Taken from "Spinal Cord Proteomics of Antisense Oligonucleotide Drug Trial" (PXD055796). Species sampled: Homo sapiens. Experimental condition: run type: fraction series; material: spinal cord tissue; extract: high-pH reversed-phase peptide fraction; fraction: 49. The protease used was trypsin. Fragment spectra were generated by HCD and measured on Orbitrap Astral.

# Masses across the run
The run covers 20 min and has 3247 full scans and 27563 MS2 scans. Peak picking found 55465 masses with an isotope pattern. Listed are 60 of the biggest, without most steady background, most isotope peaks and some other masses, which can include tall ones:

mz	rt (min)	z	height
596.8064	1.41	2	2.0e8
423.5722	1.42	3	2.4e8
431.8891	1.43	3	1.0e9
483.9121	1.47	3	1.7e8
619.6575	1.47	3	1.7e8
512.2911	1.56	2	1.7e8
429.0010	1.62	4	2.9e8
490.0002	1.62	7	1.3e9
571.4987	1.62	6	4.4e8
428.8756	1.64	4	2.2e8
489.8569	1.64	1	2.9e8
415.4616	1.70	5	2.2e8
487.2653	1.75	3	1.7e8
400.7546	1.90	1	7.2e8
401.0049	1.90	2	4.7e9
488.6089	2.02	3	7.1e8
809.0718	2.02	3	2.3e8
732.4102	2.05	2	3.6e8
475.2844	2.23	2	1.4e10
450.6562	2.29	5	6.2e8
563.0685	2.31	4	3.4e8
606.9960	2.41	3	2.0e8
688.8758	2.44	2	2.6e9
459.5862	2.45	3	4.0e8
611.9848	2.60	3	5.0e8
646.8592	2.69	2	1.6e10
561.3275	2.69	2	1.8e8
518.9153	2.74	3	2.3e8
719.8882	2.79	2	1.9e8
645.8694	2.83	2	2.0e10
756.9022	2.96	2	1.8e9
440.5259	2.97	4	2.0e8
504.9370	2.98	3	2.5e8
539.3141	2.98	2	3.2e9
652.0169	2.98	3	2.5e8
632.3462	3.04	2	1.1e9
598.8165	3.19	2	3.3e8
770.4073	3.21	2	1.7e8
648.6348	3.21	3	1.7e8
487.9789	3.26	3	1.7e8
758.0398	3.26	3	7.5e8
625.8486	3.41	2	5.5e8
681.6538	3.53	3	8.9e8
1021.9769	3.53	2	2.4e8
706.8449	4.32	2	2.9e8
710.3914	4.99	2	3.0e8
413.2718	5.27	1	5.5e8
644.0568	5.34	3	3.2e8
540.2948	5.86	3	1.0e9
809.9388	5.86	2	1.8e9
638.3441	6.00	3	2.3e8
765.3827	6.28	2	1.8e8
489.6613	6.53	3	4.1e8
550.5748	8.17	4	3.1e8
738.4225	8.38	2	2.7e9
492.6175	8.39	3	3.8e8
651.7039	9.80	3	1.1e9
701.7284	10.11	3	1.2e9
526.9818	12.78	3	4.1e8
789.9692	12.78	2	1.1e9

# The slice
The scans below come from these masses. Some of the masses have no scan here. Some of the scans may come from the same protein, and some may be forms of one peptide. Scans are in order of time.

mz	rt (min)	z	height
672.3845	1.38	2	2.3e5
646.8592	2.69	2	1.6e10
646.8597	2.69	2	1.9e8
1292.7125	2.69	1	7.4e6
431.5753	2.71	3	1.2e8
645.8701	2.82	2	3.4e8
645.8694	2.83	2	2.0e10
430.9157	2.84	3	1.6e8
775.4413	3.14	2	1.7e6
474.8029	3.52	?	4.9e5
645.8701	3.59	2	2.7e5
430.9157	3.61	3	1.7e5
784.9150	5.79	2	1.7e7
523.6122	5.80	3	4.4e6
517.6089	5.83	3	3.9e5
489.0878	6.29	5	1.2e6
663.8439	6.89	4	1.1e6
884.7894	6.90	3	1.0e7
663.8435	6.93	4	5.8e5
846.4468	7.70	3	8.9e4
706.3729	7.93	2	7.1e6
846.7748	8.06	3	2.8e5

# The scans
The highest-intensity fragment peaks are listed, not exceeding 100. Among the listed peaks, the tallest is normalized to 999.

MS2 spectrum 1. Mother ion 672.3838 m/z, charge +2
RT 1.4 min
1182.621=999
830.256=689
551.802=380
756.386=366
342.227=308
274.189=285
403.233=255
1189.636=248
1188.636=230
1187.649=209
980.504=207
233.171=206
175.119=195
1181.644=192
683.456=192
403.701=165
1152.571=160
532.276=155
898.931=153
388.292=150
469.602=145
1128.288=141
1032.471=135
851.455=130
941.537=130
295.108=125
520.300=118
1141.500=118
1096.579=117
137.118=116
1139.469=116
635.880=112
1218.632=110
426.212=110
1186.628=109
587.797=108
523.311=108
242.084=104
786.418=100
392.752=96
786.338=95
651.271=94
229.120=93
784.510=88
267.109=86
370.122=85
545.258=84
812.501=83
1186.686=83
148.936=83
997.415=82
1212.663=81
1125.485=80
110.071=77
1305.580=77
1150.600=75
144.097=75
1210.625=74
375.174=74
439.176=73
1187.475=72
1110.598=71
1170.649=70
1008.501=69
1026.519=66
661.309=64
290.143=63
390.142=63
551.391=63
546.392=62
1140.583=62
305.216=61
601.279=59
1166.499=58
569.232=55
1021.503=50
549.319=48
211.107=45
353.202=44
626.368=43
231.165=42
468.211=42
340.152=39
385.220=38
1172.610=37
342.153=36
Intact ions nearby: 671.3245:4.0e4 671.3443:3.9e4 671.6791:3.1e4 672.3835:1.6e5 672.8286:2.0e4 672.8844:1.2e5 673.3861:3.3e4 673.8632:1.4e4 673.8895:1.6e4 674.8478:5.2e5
Ions assigned:
y1 +R: 175.12
y2 +V: 274.19
y3 +E: 403.23
y4 +E: 532.28
y5 +E: 661.31
b2 +K[+304.2071]I: 546.39
b3 +H: 683.46
b4 +E: 812.50
b5 +E: 941.54
y3-H2O: 385.22
immonium H: 110.07
cleaved tag: 305.22
Best hit: K[+304.2071]IHEEEVR 0.80

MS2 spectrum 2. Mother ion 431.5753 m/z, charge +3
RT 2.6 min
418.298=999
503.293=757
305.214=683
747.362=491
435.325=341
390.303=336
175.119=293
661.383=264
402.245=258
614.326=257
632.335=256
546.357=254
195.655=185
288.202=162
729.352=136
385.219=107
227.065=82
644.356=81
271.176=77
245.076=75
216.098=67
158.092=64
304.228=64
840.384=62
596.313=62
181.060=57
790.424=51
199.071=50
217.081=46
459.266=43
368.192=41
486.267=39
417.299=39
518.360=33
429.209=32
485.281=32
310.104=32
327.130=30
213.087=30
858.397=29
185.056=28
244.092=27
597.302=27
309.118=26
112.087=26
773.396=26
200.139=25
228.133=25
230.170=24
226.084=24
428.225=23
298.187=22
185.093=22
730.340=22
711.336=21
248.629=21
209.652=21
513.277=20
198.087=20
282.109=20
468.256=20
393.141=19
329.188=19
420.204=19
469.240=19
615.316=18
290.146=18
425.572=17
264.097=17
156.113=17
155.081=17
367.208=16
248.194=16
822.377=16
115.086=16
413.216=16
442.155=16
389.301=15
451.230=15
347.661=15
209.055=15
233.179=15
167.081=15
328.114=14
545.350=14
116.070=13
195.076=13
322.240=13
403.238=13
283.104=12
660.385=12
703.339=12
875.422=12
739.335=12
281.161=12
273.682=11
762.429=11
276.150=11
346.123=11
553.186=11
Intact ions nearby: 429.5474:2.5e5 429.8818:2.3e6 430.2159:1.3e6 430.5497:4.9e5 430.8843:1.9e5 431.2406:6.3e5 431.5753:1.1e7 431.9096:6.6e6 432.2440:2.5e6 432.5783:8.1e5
Ions assigned:
y1 +R: 175.12
y2 +L: 288.20
y3 +N: 402.25
y4 +T: 503.29
y5 +E: 632.34
y6 +D: 747.36
y7 +Q: 875.42
b1 +[+304.2071]-L: 418.30
b2 +Q: 546.36
b3 +D: 661.38
b4 +E: 790.42
y1-NH3: 158.09
y2-NH3: 271.18
y3-NH3: 385.22
y4-H2O: 485.28
y4-NH3: 486.27
y5-H2O: 614.33
y6-H2O: 729.35
y6-NH3: 730.34
y7-NH3: 858.40
y7-H2O^2: 429.21
b3-NH3: 644.36
b4-NH3: 773.40
a1: 390.30
a2: 518.36
a4: 762.43
precursor-H2O^3: 425.57
int. TN-H2O: 198.09
int. NL-CO: 200.14
int. TN: 216.10
int. DE-CO: 217.08
int. DE-H2O: 227.07
int. NL: 228.13
int. QD: 244.09
int. DE: 245.08
int. DET-H2O: 328.11
int. DET: 346.12
immonium R-NH3: 112.09
cleaved tag: 305.21
Best hit: [+304.2071]-LQDETNLR 0.99

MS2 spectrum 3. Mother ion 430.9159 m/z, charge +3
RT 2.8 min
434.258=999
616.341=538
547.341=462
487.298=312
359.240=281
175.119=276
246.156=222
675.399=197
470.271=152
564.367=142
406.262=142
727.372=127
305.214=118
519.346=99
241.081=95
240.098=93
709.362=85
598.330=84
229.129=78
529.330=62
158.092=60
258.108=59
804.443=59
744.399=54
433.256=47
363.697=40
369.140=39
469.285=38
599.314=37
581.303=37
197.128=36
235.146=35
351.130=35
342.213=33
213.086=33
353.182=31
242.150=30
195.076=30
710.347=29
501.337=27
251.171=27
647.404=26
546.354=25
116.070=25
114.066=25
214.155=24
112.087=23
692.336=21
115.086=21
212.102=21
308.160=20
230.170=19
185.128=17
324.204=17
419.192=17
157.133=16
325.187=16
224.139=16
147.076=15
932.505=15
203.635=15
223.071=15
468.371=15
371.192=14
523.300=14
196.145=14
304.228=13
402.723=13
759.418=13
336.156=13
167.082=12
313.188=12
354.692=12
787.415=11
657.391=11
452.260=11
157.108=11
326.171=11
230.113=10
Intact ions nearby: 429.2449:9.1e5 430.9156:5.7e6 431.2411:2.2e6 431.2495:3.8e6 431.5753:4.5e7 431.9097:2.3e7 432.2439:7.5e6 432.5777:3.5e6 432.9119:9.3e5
Ions assigned:
y1 +R: 175.12
y2 +A: 246.16
y3 +L: 359.24
y4 +Q: 487.30
y5 +E: 616.34
y6 +Q: 744.40
b1 +[+304.2071]-E: 434.26
b2 +L: 547.34
b3 +Q: 675.40
b4 +E: 804.44
b5 +Q: 932.51
y1-H2O: 157.11
y1-NH3: 158.09
y2-NH3: 229.13
y3-NH3: 342.21
y4-H2O: 469.29
y4-NH3: 470.27
y5-H2O: 598.33
y5-NH3: 599.31
y6-NH3: 727.37
y6-H2O^2: 363.70
b2-H2O: 529.33
b3-H2O: 657.39
b4-NH3: 787.42
a1: 406.26
a2: 519.35
a3: 647.40
int. LA-CO: 157.13
int. LA: 185.13
int. LQ-CO: 214.16
int. QE-CO: 230.11
int. QE-H2O: 240.10
int. LQ: 242.15
int. QE: 258.11
int. QLA: 313.19
int. LQE-H2O: 353.18
int. LQE: 371.19
immonium R-NH3: 112.09
cleaved tag: 305.21
Best hit: [+304.2071]-ELQEQLAR 0.99

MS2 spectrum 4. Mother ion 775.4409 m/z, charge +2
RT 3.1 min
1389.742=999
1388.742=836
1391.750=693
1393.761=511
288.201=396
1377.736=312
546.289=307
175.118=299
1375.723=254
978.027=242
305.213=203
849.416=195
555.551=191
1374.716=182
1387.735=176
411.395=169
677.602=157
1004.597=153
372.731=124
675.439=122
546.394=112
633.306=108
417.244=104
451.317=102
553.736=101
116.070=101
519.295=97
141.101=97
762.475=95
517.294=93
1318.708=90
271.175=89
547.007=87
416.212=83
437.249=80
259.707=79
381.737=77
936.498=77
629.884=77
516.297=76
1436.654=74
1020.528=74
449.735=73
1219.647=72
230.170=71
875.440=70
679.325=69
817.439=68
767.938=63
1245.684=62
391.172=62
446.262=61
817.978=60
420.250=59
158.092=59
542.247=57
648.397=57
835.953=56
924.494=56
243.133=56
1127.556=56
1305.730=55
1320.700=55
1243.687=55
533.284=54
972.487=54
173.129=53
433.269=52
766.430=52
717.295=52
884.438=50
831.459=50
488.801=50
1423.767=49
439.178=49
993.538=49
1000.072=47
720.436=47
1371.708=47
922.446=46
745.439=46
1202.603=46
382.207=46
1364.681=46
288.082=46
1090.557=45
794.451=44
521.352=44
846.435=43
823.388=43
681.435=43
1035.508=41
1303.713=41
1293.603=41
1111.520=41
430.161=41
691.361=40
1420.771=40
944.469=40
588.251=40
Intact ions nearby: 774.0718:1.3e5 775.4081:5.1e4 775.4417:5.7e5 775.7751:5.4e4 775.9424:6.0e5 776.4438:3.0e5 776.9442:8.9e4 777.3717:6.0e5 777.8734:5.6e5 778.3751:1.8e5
Ions assigned:
y1 +R: 175.12
y2 +I: 288.20
y3 +E: 417.24
y4 +E: 546.29
y7 +SLE: 875.44
b2 +K[+304.2071]I: 546.39
b3 +E: 675.44
b4 +S: 762.48
b6 +LE: 1004.60
y1-NH3: 158.09
y2-NH3: 271.18
b4-NH3: 745.44
precursor-H2O^2: 766.43
cleaved tag: 305.21
Best hit: K[+304.2071]IESLEEEIR 0.55 / [+304.2071]-KIESLEEEIR 0.35
The peaks do not settle the modification site.

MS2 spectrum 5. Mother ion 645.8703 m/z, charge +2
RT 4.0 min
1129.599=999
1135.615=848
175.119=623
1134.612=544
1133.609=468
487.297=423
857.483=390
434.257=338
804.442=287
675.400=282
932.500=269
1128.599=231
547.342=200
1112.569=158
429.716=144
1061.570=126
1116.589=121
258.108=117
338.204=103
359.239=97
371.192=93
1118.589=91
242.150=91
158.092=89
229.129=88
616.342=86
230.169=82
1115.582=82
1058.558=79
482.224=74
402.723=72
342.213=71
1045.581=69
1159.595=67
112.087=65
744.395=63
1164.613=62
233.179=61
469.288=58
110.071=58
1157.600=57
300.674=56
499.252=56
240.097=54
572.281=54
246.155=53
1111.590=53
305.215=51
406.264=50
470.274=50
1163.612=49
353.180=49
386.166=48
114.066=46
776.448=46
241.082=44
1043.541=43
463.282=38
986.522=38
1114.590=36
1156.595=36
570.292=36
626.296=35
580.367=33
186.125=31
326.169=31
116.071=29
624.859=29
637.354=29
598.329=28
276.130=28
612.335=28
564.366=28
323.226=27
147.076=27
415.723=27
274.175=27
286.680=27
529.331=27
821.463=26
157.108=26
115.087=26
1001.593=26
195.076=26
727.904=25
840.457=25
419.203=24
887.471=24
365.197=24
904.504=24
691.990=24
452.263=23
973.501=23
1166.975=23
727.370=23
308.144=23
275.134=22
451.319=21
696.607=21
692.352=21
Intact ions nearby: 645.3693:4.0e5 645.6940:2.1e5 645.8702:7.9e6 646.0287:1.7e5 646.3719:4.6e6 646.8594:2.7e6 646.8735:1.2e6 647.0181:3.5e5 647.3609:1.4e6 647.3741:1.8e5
The same neutral mass as scan 3, in a different charge state. Shared peaks include scan 3's b4, b5, y1, y2, y3, y4, y5 and y6.
Ions assigned:
y1 +R: 175.12
y2 +A: 246.16
y3 +L: 359.24
y4 +Q: 487.30
y5 +E: 616.34
y6 +Q: 744.40
y7 +L: 857.48
b1 +[+304.2071]-E: 434.26
b2 +L: 547.34
b3 +Q: 675.40
b4 +E: 804.44
b5 +Q: 932.50
b6 +L: 1045.58
y1-H2O: 157.11
y1-NH3: 158.09
y2-NH3: 229.13
y3-NH3: 342.21
y4-H2O: 469.29
y4-NH3: 470.27
y5-H2O: 598.33
y6-NH3: 727.37
y7-NH3: 840.46
b2-H2O: 529.33
a1: 406.26
a4: 776.45
a5: 904.50
precursor-NH3^2: 637.35
int. LQE-H2O: 353.18
int. LQE: 371.19
int. QEQ: 386.17
int. LQEQ: 499.25
immonium R-NH3: 112.09
cleaved tag: 305.22
Best hit: [+304.2071]-ELQEQLAR 0.99

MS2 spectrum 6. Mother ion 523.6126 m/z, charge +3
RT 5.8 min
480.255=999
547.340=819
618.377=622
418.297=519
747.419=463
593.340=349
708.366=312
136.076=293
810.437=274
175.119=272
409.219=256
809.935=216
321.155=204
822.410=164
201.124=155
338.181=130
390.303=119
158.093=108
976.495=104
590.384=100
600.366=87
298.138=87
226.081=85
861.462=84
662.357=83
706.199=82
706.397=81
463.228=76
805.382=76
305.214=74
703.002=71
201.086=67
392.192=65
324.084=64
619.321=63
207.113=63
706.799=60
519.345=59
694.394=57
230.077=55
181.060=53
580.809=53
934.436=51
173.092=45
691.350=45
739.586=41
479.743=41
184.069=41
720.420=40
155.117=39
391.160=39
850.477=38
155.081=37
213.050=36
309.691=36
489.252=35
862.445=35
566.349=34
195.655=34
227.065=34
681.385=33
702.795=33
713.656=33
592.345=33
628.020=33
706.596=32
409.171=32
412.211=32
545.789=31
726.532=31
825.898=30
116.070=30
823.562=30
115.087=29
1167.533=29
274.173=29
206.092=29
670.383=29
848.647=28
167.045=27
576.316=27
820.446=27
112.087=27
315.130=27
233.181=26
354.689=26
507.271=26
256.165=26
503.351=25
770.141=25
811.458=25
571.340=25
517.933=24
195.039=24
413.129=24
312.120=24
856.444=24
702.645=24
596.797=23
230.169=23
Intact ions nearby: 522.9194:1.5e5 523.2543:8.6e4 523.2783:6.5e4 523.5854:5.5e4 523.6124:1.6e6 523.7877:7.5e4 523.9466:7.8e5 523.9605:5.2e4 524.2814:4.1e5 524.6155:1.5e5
Ions assigned:
y1 +R: 175.12
y2 +Y: 338.18
y3 +A: 409.22
y4 +A: 480.26
y5 +L: 593.34
y6 +N[+0.9840]: 708.37
y6^2: 354.69
y7 +N: 822.41
b1 +[+304.2071]-L: 418.30
b2 +E: 547.34
b3 +A: 618.38
b4 +E: 747.42
b5 +N: 861.46
b6 +N[+0.9840]: 976.50
y1-NH3: 158.09
y2-NH3: 321.16
y3-NH3: 392.19
y4-NH3: 463.23
y5-NH3: 576.32
y7-NH3: 805.38
b3-H2O: 600.37
a1: 390.30
a2: 519.35
a3: 590.38
precursor-NH3^3: 517.93
int. EA-CO: 173.09
int. EA: 201.09
int. NN[+0.9840]: 230.08
int. LAA: 256.17
int. AEN: 315.13
immonium R-NH3: 112.09
immonium Y: 136.08
cleaved tag: 305.21
Best hit: [+304.2071]-LEAENN[+0.9840]LAAYR 0.99

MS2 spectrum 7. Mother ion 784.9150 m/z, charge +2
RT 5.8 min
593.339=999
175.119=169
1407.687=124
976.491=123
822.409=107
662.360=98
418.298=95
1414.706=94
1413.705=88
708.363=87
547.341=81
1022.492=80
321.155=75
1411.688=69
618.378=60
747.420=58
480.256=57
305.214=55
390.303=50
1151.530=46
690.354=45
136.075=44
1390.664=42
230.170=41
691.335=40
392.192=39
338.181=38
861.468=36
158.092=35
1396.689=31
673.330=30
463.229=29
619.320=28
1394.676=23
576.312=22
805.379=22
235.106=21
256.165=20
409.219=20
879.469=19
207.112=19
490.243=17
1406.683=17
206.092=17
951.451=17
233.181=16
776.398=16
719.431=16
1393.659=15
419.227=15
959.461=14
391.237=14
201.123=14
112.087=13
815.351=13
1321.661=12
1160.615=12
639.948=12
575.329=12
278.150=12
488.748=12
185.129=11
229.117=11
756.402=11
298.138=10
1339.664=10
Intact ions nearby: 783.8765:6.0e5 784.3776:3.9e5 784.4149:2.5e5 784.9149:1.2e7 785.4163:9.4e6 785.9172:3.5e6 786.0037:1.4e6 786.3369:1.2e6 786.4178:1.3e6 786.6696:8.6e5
Same neutral mass as scan 6, at another charge and at about the same time. Recurring here: that scan's b6, y1, y2, y3, y4, y5, y6 and y7.
Ions assigned:
y1 +R: 175.12
y2 +Y: 338.18
y3 +A: 409.22
y4 +A: 480.26
y5 +L: 593.34
y6 +N[+0.9840]: 708.36
y7 +N: 822.41
y8 +E: 951.45
y9 +A: 1022.49
y10 +E: 1151.53
b1 +[+304.2071]-L: 418.30
b2 +E: 547.34
b3 +A: 618.38
b4 +E: 747.42
b5 +N: 861.47
b6 +N[+0.9840]: 976.49
b8 +LA: 1160.62
y1-NH3: 158.09
y2-NH3: 321.16
y3-NH3: 392.19
y4-NH3: 463.23
y5-NH3: 576.31
y6-NH3: 691.34
y7-NH3: 805.38
b6-NH3: 959.46
a1: 390.30
precursor-NH3^2: 776.40
int. LA: 185.13
int. N[+0.9840]L-CO: 201.12
int. AY-CO: 207.11
int. N[+0.9840]L: 229.12
int. AY: 235.11
int. LAA: 256.17
int. LAAY: 419.23
immonium R-NH3: 112.09
immonium Y: 136.08
cleaved tag: 305.21
Best hit: [+304.2071]-LEAENN[+0.9840]LAAYR 0.99

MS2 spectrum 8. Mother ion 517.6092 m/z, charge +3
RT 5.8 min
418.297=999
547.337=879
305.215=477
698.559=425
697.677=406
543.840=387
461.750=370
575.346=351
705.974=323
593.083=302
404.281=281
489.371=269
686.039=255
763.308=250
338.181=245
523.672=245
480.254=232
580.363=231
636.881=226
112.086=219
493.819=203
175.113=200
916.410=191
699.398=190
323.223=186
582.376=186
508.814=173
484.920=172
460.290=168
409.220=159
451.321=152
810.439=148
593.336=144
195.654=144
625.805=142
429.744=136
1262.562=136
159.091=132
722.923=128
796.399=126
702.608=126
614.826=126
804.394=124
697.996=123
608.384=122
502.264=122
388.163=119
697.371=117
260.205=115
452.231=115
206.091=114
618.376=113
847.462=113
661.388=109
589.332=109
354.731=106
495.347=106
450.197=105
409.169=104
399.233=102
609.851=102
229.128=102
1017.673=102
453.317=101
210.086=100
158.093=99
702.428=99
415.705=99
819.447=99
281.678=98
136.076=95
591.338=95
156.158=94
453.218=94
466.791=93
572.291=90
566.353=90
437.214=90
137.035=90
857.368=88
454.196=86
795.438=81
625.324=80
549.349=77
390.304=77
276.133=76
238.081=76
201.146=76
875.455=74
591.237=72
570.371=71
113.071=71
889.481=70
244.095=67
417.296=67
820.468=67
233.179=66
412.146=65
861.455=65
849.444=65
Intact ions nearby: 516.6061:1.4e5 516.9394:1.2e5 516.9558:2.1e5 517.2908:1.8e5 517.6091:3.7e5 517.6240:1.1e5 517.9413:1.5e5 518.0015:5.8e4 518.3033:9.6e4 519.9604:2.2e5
Relative to scan 7, this peptide measures about 18.01 Da lighter. Recurring here: that scan's b1, b2, b3, b5, y2, y3, y4 and y5. Moved by the same mass: that scan's y7 to 804.39.
Ions assigned:
y2 +YR: 338.18
y3 +A: 409.22
y4 +A: 480.25
y5 +L: 593.34
y7 +NN[-17.0265]: 804.39
b1 +[+304.2071]-L: 418.30
b2 +E: 547.34
b3 +A: 618.38
b5 +EN: 861.46
y1-NH3: 158.09
y8-NH3: 916.41
a1: 390.30
int. AENN[-17.0265]: 412.15
immonium R-NH3: 112.09
immonium Y: 136.08
cleaved tag: 305.22
Best hit: [+304.2071]-LEAENN[-17.0265]LAAYR 0.80 / [+304.2071]-LEAEN[-17.0265]NLAAYR 0.10
The peaks do not settle the modification site.

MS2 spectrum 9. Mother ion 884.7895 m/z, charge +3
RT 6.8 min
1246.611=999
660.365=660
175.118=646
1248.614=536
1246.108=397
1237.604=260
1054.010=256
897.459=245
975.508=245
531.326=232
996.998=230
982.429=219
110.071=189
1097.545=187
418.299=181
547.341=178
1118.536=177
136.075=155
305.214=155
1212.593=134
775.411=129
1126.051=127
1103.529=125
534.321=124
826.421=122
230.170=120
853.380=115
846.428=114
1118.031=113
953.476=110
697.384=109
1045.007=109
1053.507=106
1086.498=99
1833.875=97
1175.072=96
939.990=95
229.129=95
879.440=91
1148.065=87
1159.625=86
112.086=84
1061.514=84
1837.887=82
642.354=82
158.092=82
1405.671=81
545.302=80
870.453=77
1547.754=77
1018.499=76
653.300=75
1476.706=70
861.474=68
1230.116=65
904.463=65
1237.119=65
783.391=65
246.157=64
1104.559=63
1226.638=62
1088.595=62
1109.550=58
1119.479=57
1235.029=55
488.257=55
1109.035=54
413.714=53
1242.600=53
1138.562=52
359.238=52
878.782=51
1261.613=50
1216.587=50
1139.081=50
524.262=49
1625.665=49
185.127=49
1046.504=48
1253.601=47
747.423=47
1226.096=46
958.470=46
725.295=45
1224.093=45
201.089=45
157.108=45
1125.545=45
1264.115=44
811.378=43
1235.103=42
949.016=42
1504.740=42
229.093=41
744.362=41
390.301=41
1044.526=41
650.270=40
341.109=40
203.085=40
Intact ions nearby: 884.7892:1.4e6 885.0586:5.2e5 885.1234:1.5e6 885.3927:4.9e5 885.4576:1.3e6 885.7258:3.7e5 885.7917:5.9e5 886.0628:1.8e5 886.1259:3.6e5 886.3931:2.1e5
Relative to scan 6, this peptide measures about 1083.53 Da heavier. Shared peaks include scan 6's b1, b2, b4, b5 and y1.
Ions assigned:
y1 +R: 175.12
y2 +A: 246.16
y3 +L: 359.24
y5 +AT: 531.33
y6 +E: 660.37
y8 +AD: 846.43
y10 +QE: 1103.53
y17^2: 953.48
y19^2 +AE: 1053.51
y20^2 +E: 1118.03
b1 +[+304.2071]-L: 418.30
b2 +E: 547.34
b4 +AE: 747.42
b5 +N: 861.47
b6 +N: 975.51
b7 +L: 1088.60
b8 +A: 1159.63
b11^2 +AYR: 775.41
b15^2: 997.00
b16^2 +E: 1061.51
y1-H2O: 157.11
y1-NH3: 158.09
y2-NH3: 229.13
y6-H2O: 642.35
y10-NH3: 1086.50
y11-NH3: 1242.60
y12-NH3: 1405.67
y13-NH3: 1476.71
y14-NH3: 1547.75
y19-H2O^2: 1044.53
y19-NH3^2: 1045.01
y20-H2O^2: 1109.04
b6-NH3: 958.47
b18-H2O^2: 1138.56
a1: 390.30
precursor-H2O^3: 878.78
immonium R-NH3: 112.09
immonium Y: 136.08
cleaved tag: 305.21
y19^2 M+1: 1054.01
y20^2 M+1: 1118.54
Best hit: [+304.2071]-LEAENNLAAYRQEADEATLAR 0.99

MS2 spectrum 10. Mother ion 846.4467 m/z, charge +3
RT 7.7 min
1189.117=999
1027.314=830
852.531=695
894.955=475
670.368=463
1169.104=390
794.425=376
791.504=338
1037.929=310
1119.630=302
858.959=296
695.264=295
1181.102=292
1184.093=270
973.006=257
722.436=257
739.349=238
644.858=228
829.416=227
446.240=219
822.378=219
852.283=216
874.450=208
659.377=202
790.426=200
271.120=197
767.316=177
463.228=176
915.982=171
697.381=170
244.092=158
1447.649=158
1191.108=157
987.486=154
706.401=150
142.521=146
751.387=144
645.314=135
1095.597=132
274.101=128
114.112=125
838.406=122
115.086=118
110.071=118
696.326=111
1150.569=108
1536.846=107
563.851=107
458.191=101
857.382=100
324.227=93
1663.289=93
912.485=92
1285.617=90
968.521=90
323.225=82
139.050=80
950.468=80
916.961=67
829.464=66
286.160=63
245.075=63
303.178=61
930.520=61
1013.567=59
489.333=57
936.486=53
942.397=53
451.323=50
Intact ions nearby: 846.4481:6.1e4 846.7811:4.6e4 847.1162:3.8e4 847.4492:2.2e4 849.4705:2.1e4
Ions assigned:
y8: 950.47
y10 +EA: 1150.57
y15^2: 874.45
b4: 790.43
b11^2: 794.43
b12^2 +E: 858.96
b13^2 +N: 915.98
b14^2 +N: 973.01
y4-NH3: 463.23
y17-H2O^2: 987.49
Best hit: [+304.2071]-LQDETNLRLEAENNLAAYR 0.90

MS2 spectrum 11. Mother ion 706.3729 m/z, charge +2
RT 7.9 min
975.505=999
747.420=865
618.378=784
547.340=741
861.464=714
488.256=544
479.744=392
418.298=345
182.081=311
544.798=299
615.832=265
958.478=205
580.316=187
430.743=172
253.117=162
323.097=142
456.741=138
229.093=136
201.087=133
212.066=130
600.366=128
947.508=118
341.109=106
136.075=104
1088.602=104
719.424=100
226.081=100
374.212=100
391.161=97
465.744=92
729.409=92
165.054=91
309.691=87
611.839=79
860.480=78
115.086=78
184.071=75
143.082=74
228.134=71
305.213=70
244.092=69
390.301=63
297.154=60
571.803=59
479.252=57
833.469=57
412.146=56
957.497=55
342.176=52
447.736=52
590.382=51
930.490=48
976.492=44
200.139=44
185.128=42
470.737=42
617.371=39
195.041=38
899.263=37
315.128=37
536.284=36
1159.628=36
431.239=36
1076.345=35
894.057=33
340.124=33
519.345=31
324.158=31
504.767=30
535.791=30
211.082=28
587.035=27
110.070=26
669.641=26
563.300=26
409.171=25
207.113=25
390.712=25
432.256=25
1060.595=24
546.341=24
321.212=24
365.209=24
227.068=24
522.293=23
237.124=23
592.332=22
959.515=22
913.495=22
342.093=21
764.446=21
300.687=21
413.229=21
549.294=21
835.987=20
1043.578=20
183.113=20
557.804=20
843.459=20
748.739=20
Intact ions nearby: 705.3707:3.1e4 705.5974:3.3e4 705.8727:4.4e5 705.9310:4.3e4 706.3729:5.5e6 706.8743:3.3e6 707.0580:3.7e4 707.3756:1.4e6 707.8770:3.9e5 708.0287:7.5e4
Against scan 9, this peptide measures about 1240.62 Da lighter. Recurring here: scan 9's b1, b2, b4, b5, b6 and b8.
Ions assigned:
y1 +Y: 182.08
y2 +A: 253.12
y3 +A: 324.16
b1 +[+304.2071]-L: 418.30
b2 +E: 547.34
b3 +A: 618.38
b4 +E: 747.42
b5 +N: 861.46
b6 +N: 975.51
b8 +LA: 1159.63
b3-H2O: 600.37
b4-H2O: 729.41
b5-H2O: 843.46
b6-H2O: 957.50
b6-NH3: 958.48
a1: 390.30
a2: 519.35
a3: 590.38
a4: 719.42
a5: 833.47
a6: 947.51
int. AA-CO: 115.09
int. AA: 143.08
int. LA: 185.13
int. NL-CO: 200.14
int. EA: 201.09
int. EN-H2O: 226.08
int. NL: 228.13
int. NN: 229.09
int. EN: 244.09
int. AEN: 315.13
int. NNL: 342.18
immonium Y: 136.08
cleaved tag: 305.21
Best hit: [+304.2071]-LEAENNLAAY 0.99

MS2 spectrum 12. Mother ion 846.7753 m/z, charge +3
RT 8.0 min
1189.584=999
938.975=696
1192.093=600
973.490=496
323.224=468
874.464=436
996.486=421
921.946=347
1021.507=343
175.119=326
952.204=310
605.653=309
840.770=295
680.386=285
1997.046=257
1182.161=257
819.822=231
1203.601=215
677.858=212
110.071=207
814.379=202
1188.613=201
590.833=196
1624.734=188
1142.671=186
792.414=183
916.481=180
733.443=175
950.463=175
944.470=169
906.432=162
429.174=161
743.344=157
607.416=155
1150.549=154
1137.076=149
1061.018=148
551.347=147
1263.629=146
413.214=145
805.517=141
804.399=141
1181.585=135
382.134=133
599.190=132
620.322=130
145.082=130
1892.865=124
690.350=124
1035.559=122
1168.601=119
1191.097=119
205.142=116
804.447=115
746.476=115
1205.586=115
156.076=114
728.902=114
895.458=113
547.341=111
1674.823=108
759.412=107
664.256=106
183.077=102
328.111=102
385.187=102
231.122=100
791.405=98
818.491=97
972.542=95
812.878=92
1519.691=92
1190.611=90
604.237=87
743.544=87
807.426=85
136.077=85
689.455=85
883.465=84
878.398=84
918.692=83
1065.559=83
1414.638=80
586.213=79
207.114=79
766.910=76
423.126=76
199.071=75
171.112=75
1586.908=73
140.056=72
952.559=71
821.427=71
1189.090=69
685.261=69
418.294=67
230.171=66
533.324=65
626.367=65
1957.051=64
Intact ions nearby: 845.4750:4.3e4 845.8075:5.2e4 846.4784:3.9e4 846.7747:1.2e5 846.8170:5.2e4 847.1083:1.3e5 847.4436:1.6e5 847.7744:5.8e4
Against scan 10, this peptide measures about 0.99 Da heavier. The peaks in common include that scan's y8, y10 and y15^2. Moved by the same mass, divided by the ion's charge: scan 10's b4 to 791.41, b13^2 to 916.48, b14^2 to 973.49.
Ions assigned:
y1 +R: 175.12
y7: 821.43
y8 +E: 950.46
y9 +A: 1021.51
y10 +E: 1150.55
y11 +L: 1263.63
y13^2 +LR: 766.91
y15^2 +TN: 874.46
y16^2 +E: 938.98
y17^2 +D: 996.49
y18^2 +Q[+0.9840]: 1061.02
b1 +[+304.2071]-L: 418.29
b2 +Q[+0.9840]: 547.34
b4 +DE: 791.41
b10^2: 759.41
b13^2 +AEN: 916.48
b14^2 +N: 973.49
b16^2 +LA: 1065.56
y6-NH3: 690.35
y7-NH3: 804.40
precursor-H2O^3: 840.77
int. NNLA: 413.21
int. AENN: 429.17
immonium Y: 136.08
Best hit: [+304.2071]-LQ[+0.9840]DETNLRLEAENNLAAYR 0.99

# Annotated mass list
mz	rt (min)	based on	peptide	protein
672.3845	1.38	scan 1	K[+304.2071]IHEEEVR (uncertain)	GFAP, if the peptide is right
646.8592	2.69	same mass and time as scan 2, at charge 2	[+304.2071]-LQDETNLR	GFAP
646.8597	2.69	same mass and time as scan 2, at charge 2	[+304.2071]-LQDETNLR	GFAP
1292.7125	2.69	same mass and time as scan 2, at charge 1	[+304.2071]-LQDETNLR	GFAP
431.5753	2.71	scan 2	[+304.2071]-LQDETNLR	GFAP
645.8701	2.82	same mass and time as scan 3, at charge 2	[+304.2071]-ELQEQLAR	GFAP
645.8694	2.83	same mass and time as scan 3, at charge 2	[+304.2071]-ELQEQLAR	GFAP
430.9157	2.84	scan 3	[+304.2071]-ELQEQLAR	GFAP
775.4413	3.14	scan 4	K[+304.2071]IESLEEEIR (site uncertain)	GFAP
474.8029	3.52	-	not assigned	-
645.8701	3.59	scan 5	[+304.2071]-ELQEQLAR	GFAP
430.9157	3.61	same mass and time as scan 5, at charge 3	[+304.2071]-ELQEQLAR	GFAP
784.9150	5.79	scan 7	[+304.2071]-LEAENN[+0.9840]LAAYR	GFAP
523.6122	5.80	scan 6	[+304.2071]-LEAENN[+0.9840]LAAYR	GFAP
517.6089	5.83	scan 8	[+304.2071]-LEAENN[-17.0265]LAAYR (site uncertain)	GFAP
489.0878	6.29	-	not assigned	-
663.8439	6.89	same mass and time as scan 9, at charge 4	[+304.2071]-LEAENNLAAYRQEADEATLAR	GFAP
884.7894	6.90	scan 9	[+304.2071]-LEAENNLAAYRQEADEATLAR	GFAP
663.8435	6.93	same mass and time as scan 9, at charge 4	[+304.2071]-LEAENNLAAYRQEADEATLAR	GFAP
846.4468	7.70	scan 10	[+304.2071]-LQDETNLRLEAENNLAAYR	GFAP
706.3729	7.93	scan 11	[+304.2071]-LEAENNLAAY	GFAP
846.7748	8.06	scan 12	[+304.2071]-LQ[+0.9840]DETNLRLEAENNLAAYR	GFAP

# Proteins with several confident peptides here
- Scans 2, 3, 4, 5, 6, 7, 8, 9, 10, 11 and 12: 7 peptides of Glial fibrillary acidic protein (GFAP, P14136). These scans cover residues 155-183, 189-198 and 210-217 of its 432 residues. Scan 1 may belong here too.